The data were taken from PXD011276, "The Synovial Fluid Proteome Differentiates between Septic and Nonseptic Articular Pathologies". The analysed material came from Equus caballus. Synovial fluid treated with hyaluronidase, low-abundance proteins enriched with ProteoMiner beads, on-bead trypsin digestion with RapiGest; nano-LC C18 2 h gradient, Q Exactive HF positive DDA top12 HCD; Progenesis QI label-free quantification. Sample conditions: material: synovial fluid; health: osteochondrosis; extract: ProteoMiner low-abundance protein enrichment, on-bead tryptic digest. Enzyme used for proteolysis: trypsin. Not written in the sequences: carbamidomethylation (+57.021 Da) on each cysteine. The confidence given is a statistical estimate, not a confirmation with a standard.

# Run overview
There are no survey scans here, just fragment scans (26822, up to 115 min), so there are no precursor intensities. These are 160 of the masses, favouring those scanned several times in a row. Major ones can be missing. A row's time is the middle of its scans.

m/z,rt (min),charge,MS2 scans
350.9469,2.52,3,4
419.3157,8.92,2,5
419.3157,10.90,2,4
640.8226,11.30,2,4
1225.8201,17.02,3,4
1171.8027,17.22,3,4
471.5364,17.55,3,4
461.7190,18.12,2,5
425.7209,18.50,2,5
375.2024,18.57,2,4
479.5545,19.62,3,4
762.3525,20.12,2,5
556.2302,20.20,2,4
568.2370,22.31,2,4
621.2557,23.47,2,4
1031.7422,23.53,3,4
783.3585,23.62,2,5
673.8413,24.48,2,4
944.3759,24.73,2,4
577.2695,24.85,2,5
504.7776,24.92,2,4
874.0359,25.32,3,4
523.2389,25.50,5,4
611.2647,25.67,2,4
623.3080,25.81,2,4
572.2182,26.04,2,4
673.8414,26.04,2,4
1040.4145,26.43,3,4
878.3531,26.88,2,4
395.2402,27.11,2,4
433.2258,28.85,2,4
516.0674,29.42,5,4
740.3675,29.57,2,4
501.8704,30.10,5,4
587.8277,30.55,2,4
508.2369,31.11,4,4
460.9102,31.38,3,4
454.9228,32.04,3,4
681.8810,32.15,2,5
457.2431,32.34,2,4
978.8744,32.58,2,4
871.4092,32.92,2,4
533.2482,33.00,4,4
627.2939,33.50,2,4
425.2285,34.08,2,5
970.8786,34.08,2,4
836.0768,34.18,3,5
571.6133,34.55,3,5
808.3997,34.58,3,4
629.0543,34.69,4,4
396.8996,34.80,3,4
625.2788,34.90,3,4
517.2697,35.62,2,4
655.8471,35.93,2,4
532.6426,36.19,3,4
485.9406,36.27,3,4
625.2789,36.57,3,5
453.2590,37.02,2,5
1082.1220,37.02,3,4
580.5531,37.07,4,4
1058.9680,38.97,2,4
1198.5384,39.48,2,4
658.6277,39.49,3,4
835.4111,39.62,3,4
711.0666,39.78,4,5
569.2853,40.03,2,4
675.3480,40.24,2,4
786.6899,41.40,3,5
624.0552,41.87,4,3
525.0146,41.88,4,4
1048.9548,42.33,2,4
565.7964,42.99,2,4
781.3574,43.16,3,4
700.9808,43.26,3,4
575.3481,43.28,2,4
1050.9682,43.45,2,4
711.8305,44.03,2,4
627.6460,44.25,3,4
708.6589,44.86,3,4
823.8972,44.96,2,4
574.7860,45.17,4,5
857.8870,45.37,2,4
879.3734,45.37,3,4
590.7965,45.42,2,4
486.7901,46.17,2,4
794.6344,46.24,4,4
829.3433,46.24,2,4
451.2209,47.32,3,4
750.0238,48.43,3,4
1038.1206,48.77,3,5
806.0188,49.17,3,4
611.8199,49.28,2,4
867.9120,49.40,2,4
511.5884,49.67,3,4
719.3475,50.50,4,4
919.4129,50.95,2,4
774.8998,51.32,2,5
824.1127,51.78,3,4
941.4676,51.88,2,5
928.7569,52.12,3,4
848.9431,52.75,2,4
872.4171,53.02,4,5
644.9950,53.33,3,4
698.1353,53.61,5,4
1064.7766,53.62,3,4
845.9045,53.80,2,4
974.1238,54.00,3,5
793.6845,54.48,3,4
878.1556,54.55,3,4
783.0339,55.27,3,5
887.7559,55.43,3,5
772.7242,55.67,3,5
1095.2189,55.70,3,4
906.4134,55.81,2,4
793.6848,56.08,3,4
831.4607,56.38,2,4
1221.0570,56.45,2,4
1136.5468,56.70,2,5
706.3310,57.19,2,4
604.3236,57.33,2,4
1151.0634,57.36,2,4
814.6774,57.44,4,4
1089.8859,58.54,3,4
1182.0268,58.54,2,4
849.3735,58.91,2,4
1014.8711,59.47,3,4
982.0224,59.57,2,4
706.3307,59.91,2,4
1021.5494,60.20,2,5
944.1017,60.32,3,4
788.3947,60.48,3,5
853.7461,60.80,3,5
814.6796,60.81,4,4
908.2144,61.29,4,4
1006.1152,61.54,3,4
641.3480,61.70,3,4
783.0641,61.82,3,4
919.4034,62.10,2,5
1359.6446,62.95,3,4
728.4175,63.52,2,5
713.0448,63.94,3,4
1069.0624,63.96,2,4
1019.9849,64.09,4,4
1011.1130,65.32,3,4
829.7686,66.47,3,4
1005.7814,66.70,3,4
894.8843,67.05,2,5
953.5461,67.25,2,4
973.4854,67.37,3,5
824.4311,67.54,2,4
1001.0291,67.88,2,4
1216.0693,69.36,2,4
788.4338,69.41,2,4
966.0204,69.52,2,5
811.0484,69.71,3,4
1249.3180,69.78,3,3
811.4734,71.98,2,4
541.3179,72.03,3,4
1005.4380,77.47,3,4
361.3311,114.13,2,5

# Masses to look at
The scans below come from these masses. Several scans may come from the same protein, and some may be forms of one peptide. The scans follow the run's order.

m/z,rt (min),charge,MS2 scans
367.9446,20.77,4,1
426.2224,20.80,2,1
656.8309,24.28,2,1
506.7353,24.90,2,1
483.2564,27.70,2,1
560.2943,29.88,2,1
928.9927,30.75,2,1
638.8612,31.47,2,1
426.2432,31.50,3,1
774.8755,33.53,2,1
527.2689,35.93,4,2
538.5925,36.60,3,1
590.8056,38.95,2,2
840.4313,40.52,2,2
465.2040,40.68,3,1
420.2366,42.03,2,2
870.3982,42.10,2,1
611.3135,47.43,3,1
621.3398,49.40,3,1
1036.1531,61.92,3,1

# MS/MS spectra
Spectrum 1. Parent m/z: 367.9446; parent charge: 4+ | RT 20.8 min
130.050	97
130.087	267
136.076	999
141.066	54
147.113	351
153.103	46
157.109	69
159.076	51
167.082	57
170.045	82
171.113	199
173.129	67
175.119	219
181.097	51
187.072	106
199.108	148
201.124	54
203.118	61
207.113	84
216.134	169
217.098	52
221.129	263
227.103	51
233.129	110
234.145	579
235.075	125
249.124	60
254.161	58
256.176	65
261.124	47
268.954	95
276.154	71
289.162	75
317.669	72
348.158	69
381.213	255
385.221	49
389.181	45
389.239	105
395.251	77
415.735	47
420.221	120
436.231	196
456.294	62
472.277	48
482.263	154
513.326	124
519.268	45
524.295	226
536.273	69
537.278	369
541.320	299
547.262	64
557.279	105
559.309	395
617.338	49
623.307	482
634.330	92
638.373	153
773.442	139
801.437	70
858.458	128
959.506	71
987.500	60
Peak annotations:
mz,ion
130.087,y1-NH3
136.076,imm Y
147.113,y1
157.109,b2 2+
159.076,internal GE-CO
187.072,internal GE
199.108,internal EP-CO
216.134,y2-H2O
221.129,internal TF-CO
227.103,internal EP
233.129,internal PY-CO
234.145,y2
249.124,internal TF
256.176,internal RV
261.124,internal PY
381.213,y3
385.221,internal RVE
395.251,b3-NH3
482.263,y4
513.326,a4
524.295,b4-NH3
541.320,b4
638.373,b5
773.442,a6
801.437,b6
858.458,b7
959.506,a8
987.500,b8
Match: RRVEPYGETFSK
P(correct): 99%
Other contenders: none close
Protein: Apolipoprotein A-IV (APOA4, A0A5F5PEE6)

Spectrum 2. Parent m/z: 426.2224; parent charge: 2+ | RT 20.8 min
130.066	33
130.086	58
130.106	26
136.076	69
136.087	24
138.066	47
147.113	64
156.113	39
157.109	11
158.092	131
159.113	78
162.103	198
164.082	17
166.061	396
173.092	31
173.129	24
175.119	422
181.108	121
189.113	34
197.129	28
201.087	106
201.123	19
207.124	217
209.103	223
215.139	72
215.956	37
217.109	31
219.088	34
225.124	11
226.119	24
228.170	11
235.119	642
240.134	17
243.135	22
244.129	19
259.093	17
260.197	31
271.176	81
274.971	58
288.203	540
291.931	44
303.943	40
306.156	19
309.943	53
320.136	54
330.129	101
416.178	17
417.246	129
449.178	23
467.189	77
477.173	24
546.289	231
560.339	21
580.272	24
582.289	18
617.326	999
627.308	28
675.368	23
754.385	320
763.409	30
Peak annotations:
mz,ion
157.109,y1-H2O
158.092,y1-NH3
173.092,internal AE-CO
175.119,y1
181.108,internal HA-CO
201.087,internal AE
207.124,a2
209.103,internal HA
215.139,internal EL-CO
217.109,b2-H2O
225.124,internal EL-H2O
235.119,b2
243.135,internal EL
259.093,internal EE
271.176,y2-NH3
288.203,y2
306.156,b3
330.129,internal AEE
417.246,y3
467.189,internal HAEE
546.289,y4
617.326,y5
754.385,y6
Match: PHAEELR
P(correct): 99%
Other contenders: none close
Protein: Apolipoprotein A-IV (APOA4, A0A5F5PEE6)

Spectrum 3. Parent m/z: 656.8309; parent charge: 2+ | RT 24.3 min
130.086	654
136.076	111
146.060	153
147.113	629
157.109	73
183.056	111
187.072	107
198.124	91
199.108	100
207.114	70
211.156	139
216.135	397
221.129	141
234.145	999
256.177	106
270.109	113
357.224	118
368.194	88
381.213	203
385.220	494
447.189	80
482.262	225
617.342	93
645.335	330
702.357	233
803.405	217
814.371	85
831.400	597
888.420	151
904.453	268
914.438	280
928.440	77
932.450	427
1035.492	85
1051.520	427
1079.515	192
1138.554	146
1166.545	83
Against scan 1, this peptide measures about 156.10 Da lighter. The peaks in common include that scan's y1, y2, y3 and y4. Shifted by that mass: scan 1's b4 to 385.220 (b3 here), b6 to 645.335 (b5 here), b7 to 702.357 (b6 here), b8 to 831.400 (b7 here).
Peak annotations:
mz,ion
130.086,y1-NH3
136.076,imm Y
147.113,y1
187.072,internal GE
216.135,y2-H2O
234.145,y2
256.177,b2
357.224,a3
368.194,b3-NH3
381.213,y3
385.220,b3
447.189,internal EPYG
482.262,y4
617.342,a5
645.335,b5
702.357,b6
803.405,a7
814.371,b7-NH3
831.400,b7
904.453,a8
914.438,b8-H2O
928.440,y8
932.450,b8
1051.520,a9
1079.515,b9
1138.554,a10
1166.545,b10
Match: RVEPYGETFSK
P(correct): 99%
Other contenders: none close
Protein: Apolipoprotein A-IV (APOA4, A0A5F5PEE6)

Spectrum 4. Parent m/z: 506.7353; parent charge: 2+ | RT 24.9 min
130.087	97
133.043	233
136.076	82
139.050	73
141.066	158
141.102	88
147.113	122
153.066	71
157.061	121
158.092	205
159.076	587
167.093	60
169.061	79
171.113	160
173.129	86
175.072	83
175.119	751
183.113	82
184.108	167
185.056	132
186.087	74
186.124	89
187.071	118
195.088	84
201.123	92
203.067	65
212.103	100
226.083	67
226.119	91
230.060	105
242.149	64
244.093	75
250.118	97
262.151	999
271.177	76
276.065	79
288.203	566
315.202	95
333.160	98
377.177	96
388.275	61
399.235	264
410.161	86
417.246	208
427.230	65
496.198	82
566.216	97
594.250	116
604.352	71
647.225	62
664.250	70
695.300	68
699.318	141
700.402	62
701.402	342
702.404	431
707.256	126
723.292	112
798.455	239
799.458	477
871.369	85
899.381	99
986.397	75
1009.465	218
Peak annotations:
mz,ion
158.092,y1-NH3
173.129,a2
175.119,y1
183.113,b2-H2O
201.123,b2
271.177,y2-NH3
288.203,y2
399.235,y3-H2O
417.246,y3
707.256,b7-H2O
899.381,y8
Match: ISANADELR, carrying an aluminium ion in place of three protons (+23.958 Da) at an undetermined site
P(correct): 90%
Other contenders: none close
Protein: Apolipoprotein A-IV (APOA4, A0A5F5PEE6)

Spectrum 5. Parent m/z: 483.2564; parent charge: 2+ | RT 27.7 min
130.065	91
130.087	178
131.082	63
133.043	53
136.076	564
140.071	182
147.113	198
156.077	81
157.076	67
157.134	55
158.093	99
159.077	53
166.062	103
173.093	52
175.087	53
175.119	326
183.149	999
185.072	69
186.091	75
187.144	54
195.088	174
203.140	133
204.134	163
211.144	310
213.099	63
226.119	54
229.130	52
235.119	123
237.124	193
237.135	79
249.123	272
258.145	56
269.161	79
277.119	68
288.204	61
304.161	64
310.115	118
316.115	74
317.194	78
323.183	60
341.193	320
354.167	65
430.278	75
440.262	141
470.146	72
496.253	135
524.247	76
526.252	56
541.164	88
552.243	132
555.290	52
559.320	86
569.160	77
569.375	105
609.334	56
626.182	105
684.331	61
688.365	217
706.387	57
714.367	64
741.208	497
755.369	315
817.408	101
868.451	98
Peak annotations:
mz,ion
130.087,y1-NH3
147.113,y1
183.149,a2
204.134,y2
211.144,b2
316.115,internal AED
323.183,y3-H2O
341.193,y3
440.262,y4
526.252,b5
555.290,y5
684.331,y6
755.369,y7
868.451,y8
Match: PLAEDVHGK
P(correct): 99%
Other contenders: none close
Protein: Apolipoprotein A-IV (APOA4, A0A5F5PEE6)

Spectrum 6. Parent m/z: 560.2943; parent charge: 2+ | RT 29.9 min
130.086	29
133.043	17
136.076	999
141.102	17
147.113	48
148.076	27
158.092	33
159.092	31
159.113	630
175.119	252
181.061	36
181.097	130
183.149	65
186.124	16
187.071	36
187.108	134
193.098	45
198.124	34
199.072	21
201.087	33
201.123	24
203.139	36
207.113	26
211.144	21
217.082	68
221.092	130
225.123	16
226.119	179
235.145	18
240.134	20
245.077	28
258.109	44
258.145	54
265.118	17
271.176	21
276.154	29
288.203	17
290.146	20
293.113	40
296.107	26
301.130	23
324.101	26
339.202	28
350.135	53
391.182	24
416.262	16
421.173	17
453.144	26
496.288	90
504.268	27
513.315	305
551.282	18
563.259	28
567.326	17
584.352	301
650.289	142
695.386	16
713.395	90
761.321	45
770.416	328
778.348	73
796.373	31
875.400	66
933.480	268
Peak annotations:
mz,ion
136.076,imm Y
158.092,y1-NH3
159.113,a2
175.119,y1
187.071,internal GE
187.108,b2
193.098,internal YG-CO
198.124,internal PQ-CO
201.087,internal EA
221.092,internal YG
226.119,internal PQ
258.109,internal GEA
271.176,y2-NH3
288.203,y2
339.202,internal PQI
350.135,internal YGE
416.262,y3
421.173,internal YGEA
496.288,y4-NH3
513.315,y4
567.326,y5-NH3
584.352,y5
695.386,y6-H2O
713.395,y6
770.416,y7
933.480,y8
Match: SVYGEAPQIR
P(correct): 99%
Other contenders: none close
Protein: SMB domain-containing protein (F6VTD3)

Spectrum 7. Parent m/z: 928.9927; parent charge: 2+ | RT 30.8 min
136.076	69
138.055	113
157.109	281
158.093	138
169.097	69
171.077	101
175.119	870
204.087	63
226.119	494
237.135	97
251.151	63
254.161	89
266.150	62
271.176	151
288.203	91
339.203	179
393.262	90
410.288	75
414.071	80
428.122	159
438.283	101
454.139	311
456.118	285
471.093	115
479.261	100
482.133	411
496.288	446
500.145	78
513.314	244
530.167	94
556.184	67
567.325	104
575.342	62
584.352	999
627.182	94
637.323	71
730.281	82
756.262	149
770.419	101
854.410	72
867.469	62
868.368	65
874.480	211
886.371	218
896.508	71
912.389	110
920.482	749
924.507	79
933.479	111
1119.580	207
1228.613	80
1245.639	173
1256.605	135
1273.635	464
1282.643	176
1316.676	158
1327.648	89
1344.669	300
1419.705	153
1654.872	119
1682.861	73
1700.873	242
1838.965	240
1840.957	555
Against scan 6, the neutral mass is about 737.40 Da heavier. Shared peaks include scan 6's y1, y2, y4, y5, y7 and y8. Moved by the same mass: that scan's b2 to 924.507 (b8 here).
Peak annotations:
mz,ion
136.076,imm Y
157.109,y1-H2O
158.093,y1-NH3
169.097,internal PA
175.119,y1
226.119,internal PQ
237.135,b2-NH3
251.151,internal IH
254.161,b2
271.176,y2-NH3
288.203,y2
339.203,internal PQI
410.288,a4
438.283,b4
496.288,y4-NH3
513.314,y4
567.325,y5-NH3
575.342,b5
584.352,y5
637.323,b11 2+
770.419,y7
896.508,a8
920.482,parent-NH3 2+
924.507,b8
933.479,y8
1119.580,y10
1245.639,a11
1256.605,b11-NH3
1273.635,b11
1282.643,y11
1316.676,a12
1327.648,b12-NH3
1344.669,b12
1419.705,y12
1654.872,a15
1682.861,b15
1700.873,y15
Match: RPAIHYSVYGEAPQIR
P(correct): 99%
Other contenders: none close
Protein: SMB domain-containing protein (F6VTD3)

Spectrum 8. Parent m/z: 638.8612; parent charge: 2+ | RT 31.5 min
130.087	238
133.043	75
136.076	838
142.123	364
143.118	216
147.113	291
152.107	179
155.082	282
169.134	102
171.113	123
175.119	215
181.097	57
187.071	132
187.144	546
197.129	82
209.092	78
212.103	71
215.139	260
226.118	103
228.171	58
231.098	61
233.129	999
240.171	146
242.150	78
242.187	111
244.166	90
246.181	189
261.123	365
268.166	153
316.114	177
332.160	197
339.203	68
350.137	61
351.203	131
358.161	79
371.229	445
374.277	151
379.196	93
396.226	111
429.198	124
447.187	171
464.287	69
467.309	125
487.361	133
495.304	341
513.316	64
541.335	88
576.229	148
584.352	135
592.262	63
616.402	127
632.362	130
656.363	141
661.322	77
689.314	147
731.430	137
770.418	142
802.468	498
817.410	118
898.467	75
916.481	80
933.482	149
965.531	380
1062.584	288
Peak annotations:
mz,ion
130.087,y1-NH3
136.076,imm Y
147.113,y1
187.144,a2
197.129,b2-H2O
215.139,b2
228.171,y2-H2O
246.181,y2
316.114,internal ADE
332.160,internal PYA
350.137,internal YAD
358.161,internal DEL
371.229,internal ELK
374.277,y3
429.198,internal ADEL
447.187,internal PYAD
487.361,y4
576.229,internal PYADE
616.402,y5
661.322,b6
689.314,internal PYADEL
731.430,y6
802.468,y7
965.531,y8
1062.584,y9
Match: LTPYADELKVK
P(correct): 99%
Other contenders: none close
Protein: Apolipoprotein A-IV (APOA4, A0A5F5PEE6)

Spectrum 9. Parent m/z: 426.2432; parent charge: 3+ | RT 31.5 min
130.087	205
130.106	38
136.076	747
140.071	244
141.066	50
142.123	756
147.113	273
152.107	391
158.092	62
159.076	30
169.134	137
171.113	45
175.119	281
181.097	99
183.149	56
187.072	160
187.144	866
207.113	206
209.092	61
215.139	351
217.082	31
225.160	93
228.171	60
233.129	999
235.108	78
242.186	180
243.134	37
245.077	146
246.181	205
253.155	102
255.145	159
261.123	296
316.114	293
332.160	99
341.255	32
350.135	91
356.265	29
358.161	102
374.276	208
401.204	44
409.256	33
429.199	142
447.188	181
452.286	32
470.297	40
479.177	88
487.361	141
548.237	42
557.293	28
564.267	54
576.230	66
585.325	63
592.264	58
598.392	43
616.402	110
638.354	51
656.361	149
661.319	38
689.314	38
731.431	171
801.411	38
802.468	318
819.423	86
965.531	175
The same neutral mass as scan 8, at another charge and at about the same time. Recurring here: that scan's y1, y2, y3, y4, y5, y6, y7 and y8.
Peak annotations:
mz,ion
130.087,y1-NH3
136.076,imm Y
147.113,y1
187.144,a2
215.139,b2
228.171,y2-H2O
246.181,y2
316.114,internal ADE
332.160,internal PYA
341.255,internal LKV
350.135,internal YAD
356.265,y3-H2O
358.161,internal DEL
374.276,y3
429.199,internal ADEL
447.188,internal PYAD
470.297,internal ELKV
479.177,internal YADE
487.361,y4
557.293,b10-NH3 2+
576.230,internal PYADE
598.392,y5-H2O
616.402,y5
661.319,b6
689.314,internal PYADEL
731.431,y6
802.468,y7
965.531,y8
Match: LTPYADELKVK
P(correct): 99%
Other contenders: none close
Protein: Apolipoprotein A-IV (APOA4, A0A5F5PEE6)

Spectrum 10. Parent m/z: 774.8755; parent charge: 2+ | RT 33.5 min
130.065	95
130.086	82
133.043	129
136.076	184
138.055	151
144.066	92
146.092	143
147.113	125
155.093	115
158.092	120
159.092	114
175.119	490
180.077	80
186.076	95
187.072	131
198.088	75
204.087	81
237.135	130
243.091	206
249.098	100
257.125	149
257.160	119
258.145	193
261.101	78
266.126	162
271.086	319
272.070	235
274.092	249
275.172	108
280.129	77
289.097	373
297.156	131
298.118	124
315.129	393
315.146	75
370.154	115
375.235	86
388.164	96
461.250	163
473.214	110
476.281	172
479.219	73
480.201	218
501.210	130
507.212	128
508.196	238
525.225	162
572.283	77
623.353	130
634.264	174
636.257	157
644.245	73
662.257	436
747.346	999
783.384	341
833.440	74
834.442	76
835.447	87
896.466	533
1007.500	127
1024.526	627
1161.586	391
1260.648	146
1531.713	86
Peak annotations:
mz,ion
133.043,imm C(cam)
158.092,y1-NH3
175.119,y1
237.135,internal VH
261.101,a2
266.126,internal HQ
271.086,b2-H2O
272.070,b2-NH3
289.097,b2
370.154,b3-H2O
375.235,y3
388.164,b3
476.281,y4
507.212,b4-H2O
508.196,b4-NH3
525.225,b4
572.283,y9-H2O 2+
623.353,y5
636.257,b5-NH3
783.384,y6
896.466,y7
1007.500,y8-NH3
1024.526,y8
1161.586,y9
1260.648,y10
Match: QCVHQLCFTSLR
P(correct): 99%
Other contenders: none close
Protein: Microfibril associated protein 5 (MFAP5, A0A3Q2HBM1)

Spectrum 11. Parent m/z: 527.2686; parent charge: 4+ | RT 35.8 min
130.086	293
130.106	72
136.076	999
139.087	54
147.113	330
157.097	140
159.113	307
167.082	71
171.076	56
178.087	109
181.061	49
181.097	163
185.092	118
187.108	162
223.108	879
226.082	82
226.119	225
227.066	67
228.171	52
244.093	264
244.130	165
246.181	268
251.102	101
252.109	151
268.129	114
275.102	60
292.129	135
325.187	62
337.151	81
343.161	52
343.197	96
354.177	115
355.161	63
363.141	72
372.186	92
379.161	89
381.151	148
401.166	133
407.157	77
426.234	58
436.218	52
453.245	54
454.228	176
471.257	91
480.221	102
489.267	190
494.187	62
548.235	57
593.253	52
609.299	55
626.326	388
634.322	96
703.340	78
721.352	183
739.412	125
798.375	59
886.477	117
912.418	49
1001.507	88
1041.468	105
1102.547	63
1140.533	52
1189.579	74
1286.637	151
Peak annotations:
mz,ion
130.086,y1-NH3
136.076,imm Y
147.113,y1
157.097,internal PS-CO
159.113,a2
167.082,internal PS-H2O
185.092,internal PS
187.108,b2
223.108,internal SY-CO
228.171,y2-H2O
244.093,internal QD
244.130,internal DK
246.181,y2
251.102,internal SY
252.109,internal HN
292.129,internal YQ
343.161,internal NEV
343.197,internal DKV
363.141,internal HNE-H2O
372.186,internal QDK
379.161,internal SYQ
381.151,internal HNE
401.166,internal PSTD
407.157,internal YQD
471.257,y4-H2O
480.221,internal HNEV
489.267,y4
494.187,internal SYQD
548.235,internal PSTDF
593.253,b5
609.299,y5-NH3
626.326,y5
703.340,b6-H2O
721.352,b6
739.412,y6
886.477,y7
1001.507,y8
1102.547,y9
1189.579,y10
1286.637,y11
Match: VSYQDKVPSTDFLHNEVK
P(correct): 99%
Other contenders: none close
Protein: SMB domain-containing protein (F6VTD3)

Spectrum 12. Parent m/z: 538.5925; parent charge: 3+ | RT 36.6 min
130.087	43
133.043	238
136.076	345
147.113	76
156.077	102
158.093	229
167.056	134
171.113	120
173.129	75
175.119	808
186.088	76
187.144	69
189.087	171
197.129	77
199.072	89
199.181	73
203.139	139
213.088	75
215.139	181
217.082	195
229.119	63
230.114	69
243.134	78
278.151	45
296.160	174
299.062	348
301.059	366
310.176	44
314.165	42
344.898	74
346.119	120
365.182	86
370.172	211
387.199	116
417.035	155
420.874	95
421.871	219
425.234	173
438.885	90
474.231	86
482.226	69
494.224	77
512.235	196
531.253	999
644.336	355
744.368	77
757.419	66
Peak annotations:
mz,ion
133.043,imm C(cam)
158.093,a2
175.119,y1
186.088,b2
278.151,internal PPT-H2O
296.160,internal PPT
346.119,b3
370.172,y3-NH3
387.199,y3
474.231,y4
512.235,internal PPTSE
531.253,y5
644.336,y6
757.419,y7
Match: NACPPTSELLGSPDR
P(correct): 99%
Other contenders: none close
Protein: Glutathione peroxidase (GPX3, A0A9L0SW24)

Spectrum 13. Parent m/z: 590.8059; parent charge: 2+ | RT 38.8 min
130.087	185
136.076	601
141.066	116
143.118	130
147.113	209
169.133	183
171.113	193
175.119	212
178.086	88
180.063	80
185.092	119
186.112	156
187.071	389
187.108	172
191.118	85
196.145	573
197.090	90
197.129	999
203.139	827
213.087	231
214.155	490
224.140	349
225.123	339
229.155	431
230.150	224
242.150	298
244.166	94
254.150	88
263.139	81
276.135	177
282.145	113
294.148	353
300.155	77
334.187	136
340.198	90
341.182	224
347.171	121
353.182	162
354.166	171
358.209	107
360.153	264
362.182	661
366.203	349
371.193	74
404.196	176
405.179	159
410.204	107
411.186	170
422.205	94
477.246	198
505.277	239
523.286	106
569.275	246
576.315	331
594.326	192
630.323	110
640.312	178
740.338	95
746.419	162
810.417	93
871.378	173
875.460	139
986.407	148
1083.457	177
Peak annotations:
mz,ion
130.087,y1-NH3
147.113,y1
214.155,a2
224.140,b2-H2O
225.123,b2-NH3
230.150,y2-CH4SO
242.150,b2
276.135,y2-H2O
282.145,internal LEG-H2O
294.148,y2
300.155,internal LEG
347.171,internal AFQ
353.182,b3-H2O
354.166,b3-NH3
358.209,y3-CH4SO
371.193,b3
404.196,y3-H2O
405.179,y3-NH3
410.204,b4-H2O
411.186,b4-NH3
422.205,y3
505.277,y4-CH4SO
523.286,b5-H2O
569.275,y4
576.315,y5-CH4SO
594.326,b6-H2O
640.312,y5
746.419,y7-CH4SO
810.417,y7
875.460,y8-CH4SO
Match: QLEGLAFQM(+15.99)K
P(correct): 99%
Other contenders: none close
Protein: Apolipoprotein A-IV (APOA4, A0A5F5PEE6)

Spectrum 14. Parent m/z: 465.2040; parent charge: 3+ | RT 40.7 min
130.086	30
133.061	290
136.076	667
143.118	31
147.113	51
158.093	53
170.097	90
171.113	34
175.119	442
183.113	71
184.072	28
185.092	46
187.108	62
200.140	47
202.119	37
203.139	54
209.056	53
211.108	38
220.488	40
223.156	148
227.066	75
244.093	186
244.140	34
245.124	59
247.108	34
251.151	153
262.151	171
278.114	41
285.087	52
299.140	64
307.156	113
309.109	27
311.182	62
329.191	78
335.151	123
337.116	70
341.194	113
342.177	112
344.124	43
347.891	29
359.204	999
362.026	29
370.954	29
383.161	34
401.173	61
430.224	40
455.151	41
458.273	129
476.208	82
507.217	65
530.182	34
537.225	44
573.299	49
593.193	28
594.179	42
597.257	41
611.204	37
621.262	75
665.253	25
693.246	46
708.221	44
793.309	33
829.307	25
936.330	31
Peak annotations:
mz,ion
136.076,imm Y
158.093,y1-NH3
175.119,y1
185.092,internal PS
244.140,y2-H2O
245.124,y2-NH3
262.151,y2
278.114,internal YN
341.194,y3-H2O
342.177,y3-NH3
359.204,y3
458.273,y4
573.299,y5
594.179,b4
708.221,b5
936.330,b7
Match: DQYYNIDVPSR plus an aluminium ion in place of three protons (+23.958 Da), site not determined
P(correct): 90%
Other contenders: none close
Protein: SMB domain-containing protein (F6VTD3)

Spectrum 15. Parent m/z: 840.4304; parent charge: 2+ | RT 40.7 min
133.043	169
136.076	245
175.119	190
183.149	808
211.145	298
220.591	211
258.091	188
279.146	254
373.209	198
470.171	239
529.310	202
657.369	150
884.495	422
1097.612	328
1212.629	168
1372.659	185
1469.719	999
Peak annotations:
mz,ion
133.043,imm C(cam)
183.149,a2
211.145,b2
258.091,internal PC
373.209,y4
470.171,internal PPCD
529.310,y5
657.369,y6
884.495,y8
1097.612,y10
1212.629,y11
1372.659,y12
1469.719,y13
Match: LPPCDNVNLQRPSGL
P(correct): 99%
Other contenders: none close
Protein: Microfibril associated protein 5 (MFAP5, A0A3Q2HBM1)

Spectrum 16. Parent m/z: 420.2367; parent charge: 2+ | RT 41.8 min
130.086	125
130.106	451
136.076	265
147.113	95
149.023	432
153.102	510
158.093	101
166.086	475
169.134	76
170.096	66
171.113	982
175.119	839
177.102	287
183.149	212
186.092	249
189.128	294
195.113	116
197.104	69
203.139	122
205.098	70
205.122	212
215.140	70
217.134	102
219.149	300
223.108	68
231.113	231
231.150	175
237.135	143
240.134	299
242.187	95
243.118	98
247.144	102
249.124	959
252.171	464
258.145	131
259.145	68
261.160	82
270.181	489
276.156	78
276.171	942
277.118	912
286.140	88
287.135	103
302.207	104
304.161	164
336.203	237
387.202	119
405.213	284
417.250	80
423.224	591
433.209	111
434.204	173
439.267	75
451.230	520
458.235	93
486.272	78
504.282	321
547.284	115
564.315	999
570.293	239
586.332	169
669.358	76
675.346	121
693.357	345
Peak annotations:
mz,ion
130.086,y1-NH3
147.113,y1
219.149,a2
247.144,b2
258.145,y2-H2O
276.156,y2
276.171,a3
304.161,b3
417.250,internal VGFL
451.230,b4
564.315,b5
675.346,b6-H2O
693.357,b6
Match: FVGFLEK
P(correct): 40%
Other contenders: none close
Protein: Chromosome 5 C1orf141 homolog (C1orf141, A0A9L0S435), if the peptide is right

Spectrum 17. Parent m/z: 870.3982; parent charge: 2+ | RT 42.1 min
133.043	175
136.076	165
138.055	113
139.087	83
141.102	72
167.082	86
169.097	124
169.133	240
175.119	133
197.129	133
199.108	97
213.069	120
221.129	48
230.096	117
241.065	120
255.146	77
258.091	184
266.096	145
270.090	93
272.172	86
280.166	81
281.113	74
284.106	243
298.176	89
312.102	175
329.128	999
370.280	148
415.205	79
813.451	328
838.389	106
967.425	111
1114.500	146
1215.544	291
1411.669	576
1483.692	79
Peak annotations:
mz,ion
133.043,a1
136.076,imm Y
141.102,internal PA-CO
169.097,internal PA
169.133,internal PV-CO
175.119,y1
197.129,internal PV
199.108,internal TP
230.096,a2
255.146,y2-NH3
258.091,b2
272.172,y2
280.166,internal PVT-H2O
298.176,internal PVT
329.128,b3
838.389,y7
967.425,y8
1114.500,y9
1215.544,y10
1411.669,y12
Match: CPAPVTFENGMYTPR
P(correct): 99%
Other contenders: none close
Protein: C3/C5 convertase (C2, A0A3Q2HC43)

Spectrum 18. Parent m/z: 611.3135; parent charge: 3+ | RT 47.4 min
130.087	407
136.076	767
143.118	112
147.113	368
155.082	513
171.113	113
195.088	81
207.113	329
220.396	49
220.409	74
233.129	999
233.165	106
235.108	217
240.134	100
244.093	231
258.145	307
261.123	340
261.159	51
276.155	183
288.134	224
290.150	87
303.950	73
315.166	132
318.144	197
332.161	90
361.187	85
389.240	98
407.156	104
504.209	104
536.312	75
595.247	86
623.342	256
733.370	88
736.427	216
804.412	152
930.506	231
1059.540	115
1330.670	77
Peak annotations:
mz,ion
130.087,y1-NH3
136.076,imm Y
143.118,a2
147.113,y1
155.082,internal GP
171.113,b2
195.088,internal GH
207.113,internal YA-CO
233.129,internal PY-CO
233.165,internal FL-CO
235.108,internal YA
244.093,internal AGD
258.145,y2-H2O
261.123,internal PY
261.159,internal FL
276.155,y2
318.144,internal GPY
332.161,internal PYA
389.240,y3
407.156,internal YAGD
504.209,internal PYAGD
536.312,y4
623.342,y5
736.427,y6
930.506,y8
1059.540,y9
1330.670,y12
Match: LGPYAGDVEGHLSFLEK
P(correct): 99%
Other contenders: none close
Protein: Apolipoprotein A-IV (APOA4, A0A5F5PEE6)

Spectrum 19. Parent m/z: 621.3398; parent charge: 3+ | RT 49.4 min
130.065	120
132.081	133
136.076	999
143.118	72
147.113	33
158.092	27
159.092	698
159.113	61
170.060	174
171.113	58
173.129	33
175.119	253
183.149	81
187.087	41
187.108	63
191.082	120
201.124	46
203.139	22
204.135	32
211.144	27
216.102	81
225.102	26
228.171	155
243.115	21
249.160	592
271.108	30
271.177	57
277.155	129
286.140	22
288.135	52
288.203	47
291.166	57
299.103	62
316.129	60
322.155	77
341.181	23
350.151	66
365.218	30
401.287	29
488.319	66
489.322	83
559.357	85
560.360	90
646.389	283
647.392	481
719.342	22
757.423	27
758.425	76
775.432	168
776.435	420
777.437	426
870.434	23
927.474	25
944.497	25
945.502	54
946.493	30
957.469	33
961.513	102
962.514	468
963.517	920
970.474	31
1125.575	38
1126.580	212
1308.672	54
Peak annotations: none made
Match: none found

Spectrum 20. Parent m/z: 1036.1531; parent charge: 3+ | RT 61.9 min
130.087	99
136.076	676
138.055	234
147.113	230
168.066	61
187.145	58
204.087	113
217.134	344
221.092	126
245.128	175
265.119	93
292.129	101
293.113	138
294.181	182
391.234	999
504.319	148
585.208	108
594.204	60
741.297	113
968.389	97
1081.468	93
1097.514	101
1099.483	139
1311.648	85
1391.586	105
Peak annotations:
mz,ion
130.087,y1-NH3
136.076,imm Y
147.113,y1
217.134,internal PF-CO
221.092,internal YG
245.128,internal PF
265.119,internal YE-CO
292.129,internal YGA
293.113,internal YE
294.181,y2
391.234,y3
504.319,y4
585.208,b5
741.297,b7
968.389,b10-H2O
1081.468,b11-H2O
1097.514,y9
1099.483,b11
1311.648,y11
1391.586,b13
Match: TDCHAGVSGTIYEYGALTIDGEEYIPFK
P(correct): 90%
Other contenders: none close
Protein: Glutathione peroxidase (GPX3, A0A9L0SW24)

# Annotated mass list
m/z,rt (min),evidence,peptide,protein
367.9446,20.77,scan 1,RRVEPYGETFSK,APOA4
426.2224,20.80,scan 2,PHAEELR,APOA4
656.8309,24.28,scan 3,RVEPYGETFSK,APOA4
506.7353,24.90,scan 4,ISANADELR + an aluminium ion in place of three protons (+23.958 Da) (site open),APOA4
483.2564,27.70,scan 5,PLAEDVHGK,APOA4
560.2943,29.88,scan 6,SVYGEAPQIR,SMB domain-containing protein (F6VTD3)
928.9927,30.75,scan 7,RPAIHYSVYGEAPQIR,SMB domain-containing protein (F6VTD3)
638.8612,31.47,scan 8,LTPYADELKVK,APOA4
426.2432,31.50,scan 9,LTPYADELKVK,APOA4
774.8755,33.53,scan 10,QCVHQLCFTSLR,MFAP5
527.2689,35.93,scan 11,VSYQDKVPSTDFLHNEVK,SMB domain-containing protein (F6VTD3)
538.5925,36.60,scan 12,NACPPTSELLGSPDR,GPX3
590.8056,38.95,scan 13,QLEGLAFQM(+15.99)K,APOA4
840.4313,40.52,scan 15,LPPCDNVNLQRPSGL,MFAP5
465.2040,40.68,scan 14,DQYYNIDVPSR + an aluminium ion in place of three protons (+23.958 Da) (site open),SMB domain-containing protein (F6VTD3)
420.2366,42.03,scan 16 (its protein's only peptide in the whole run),FVGFLEK (only a guess),"C1orf141, if the peptide is right (rests on one peptide)"
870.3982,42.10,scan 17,CPAPVTFENGMYTPR,C3/C5 convertase (A0A3Q2HC43)
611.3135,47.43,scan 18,LGPYAGDVEGHLSFLEK,APOA4
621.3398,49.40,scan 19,unassigned,-
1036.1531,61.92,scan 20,TDCHAGVSGTIYEYGALTIDGEEYIPFK,GPX3

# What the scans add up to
- Scans 1, 2, 3, 4, 5, 8, 9, 13 and 18: 8 peptides of Apolipoprotein A-IV (APOA4, A0A5F5PEE6). These scans cover residues 137-143, 201-211, 237-246, 256-264, 269-277, 305-316 and 329-345 of its 381 residues.
- Scans 6, 7, 11 and 14: 4 peptides of SMB domain-containing protein (F6VTD3). These scans cover residues 251-266, 291-308 and 343-353 of its 374 residues.
- Scans 10 and 15: 2 peptides of Microfibril associated protein 5 (MFAP5, A0A3Q2HBM1). These scans cover residues 205-216 and 261-275 of its 275 residues.
- Scans 12 and 20: 2 peptides of Glutathione peroxidase (GPX3, A0A9L0SW24). These scans cover residues 41-68 and 161-175 of its 233 residues.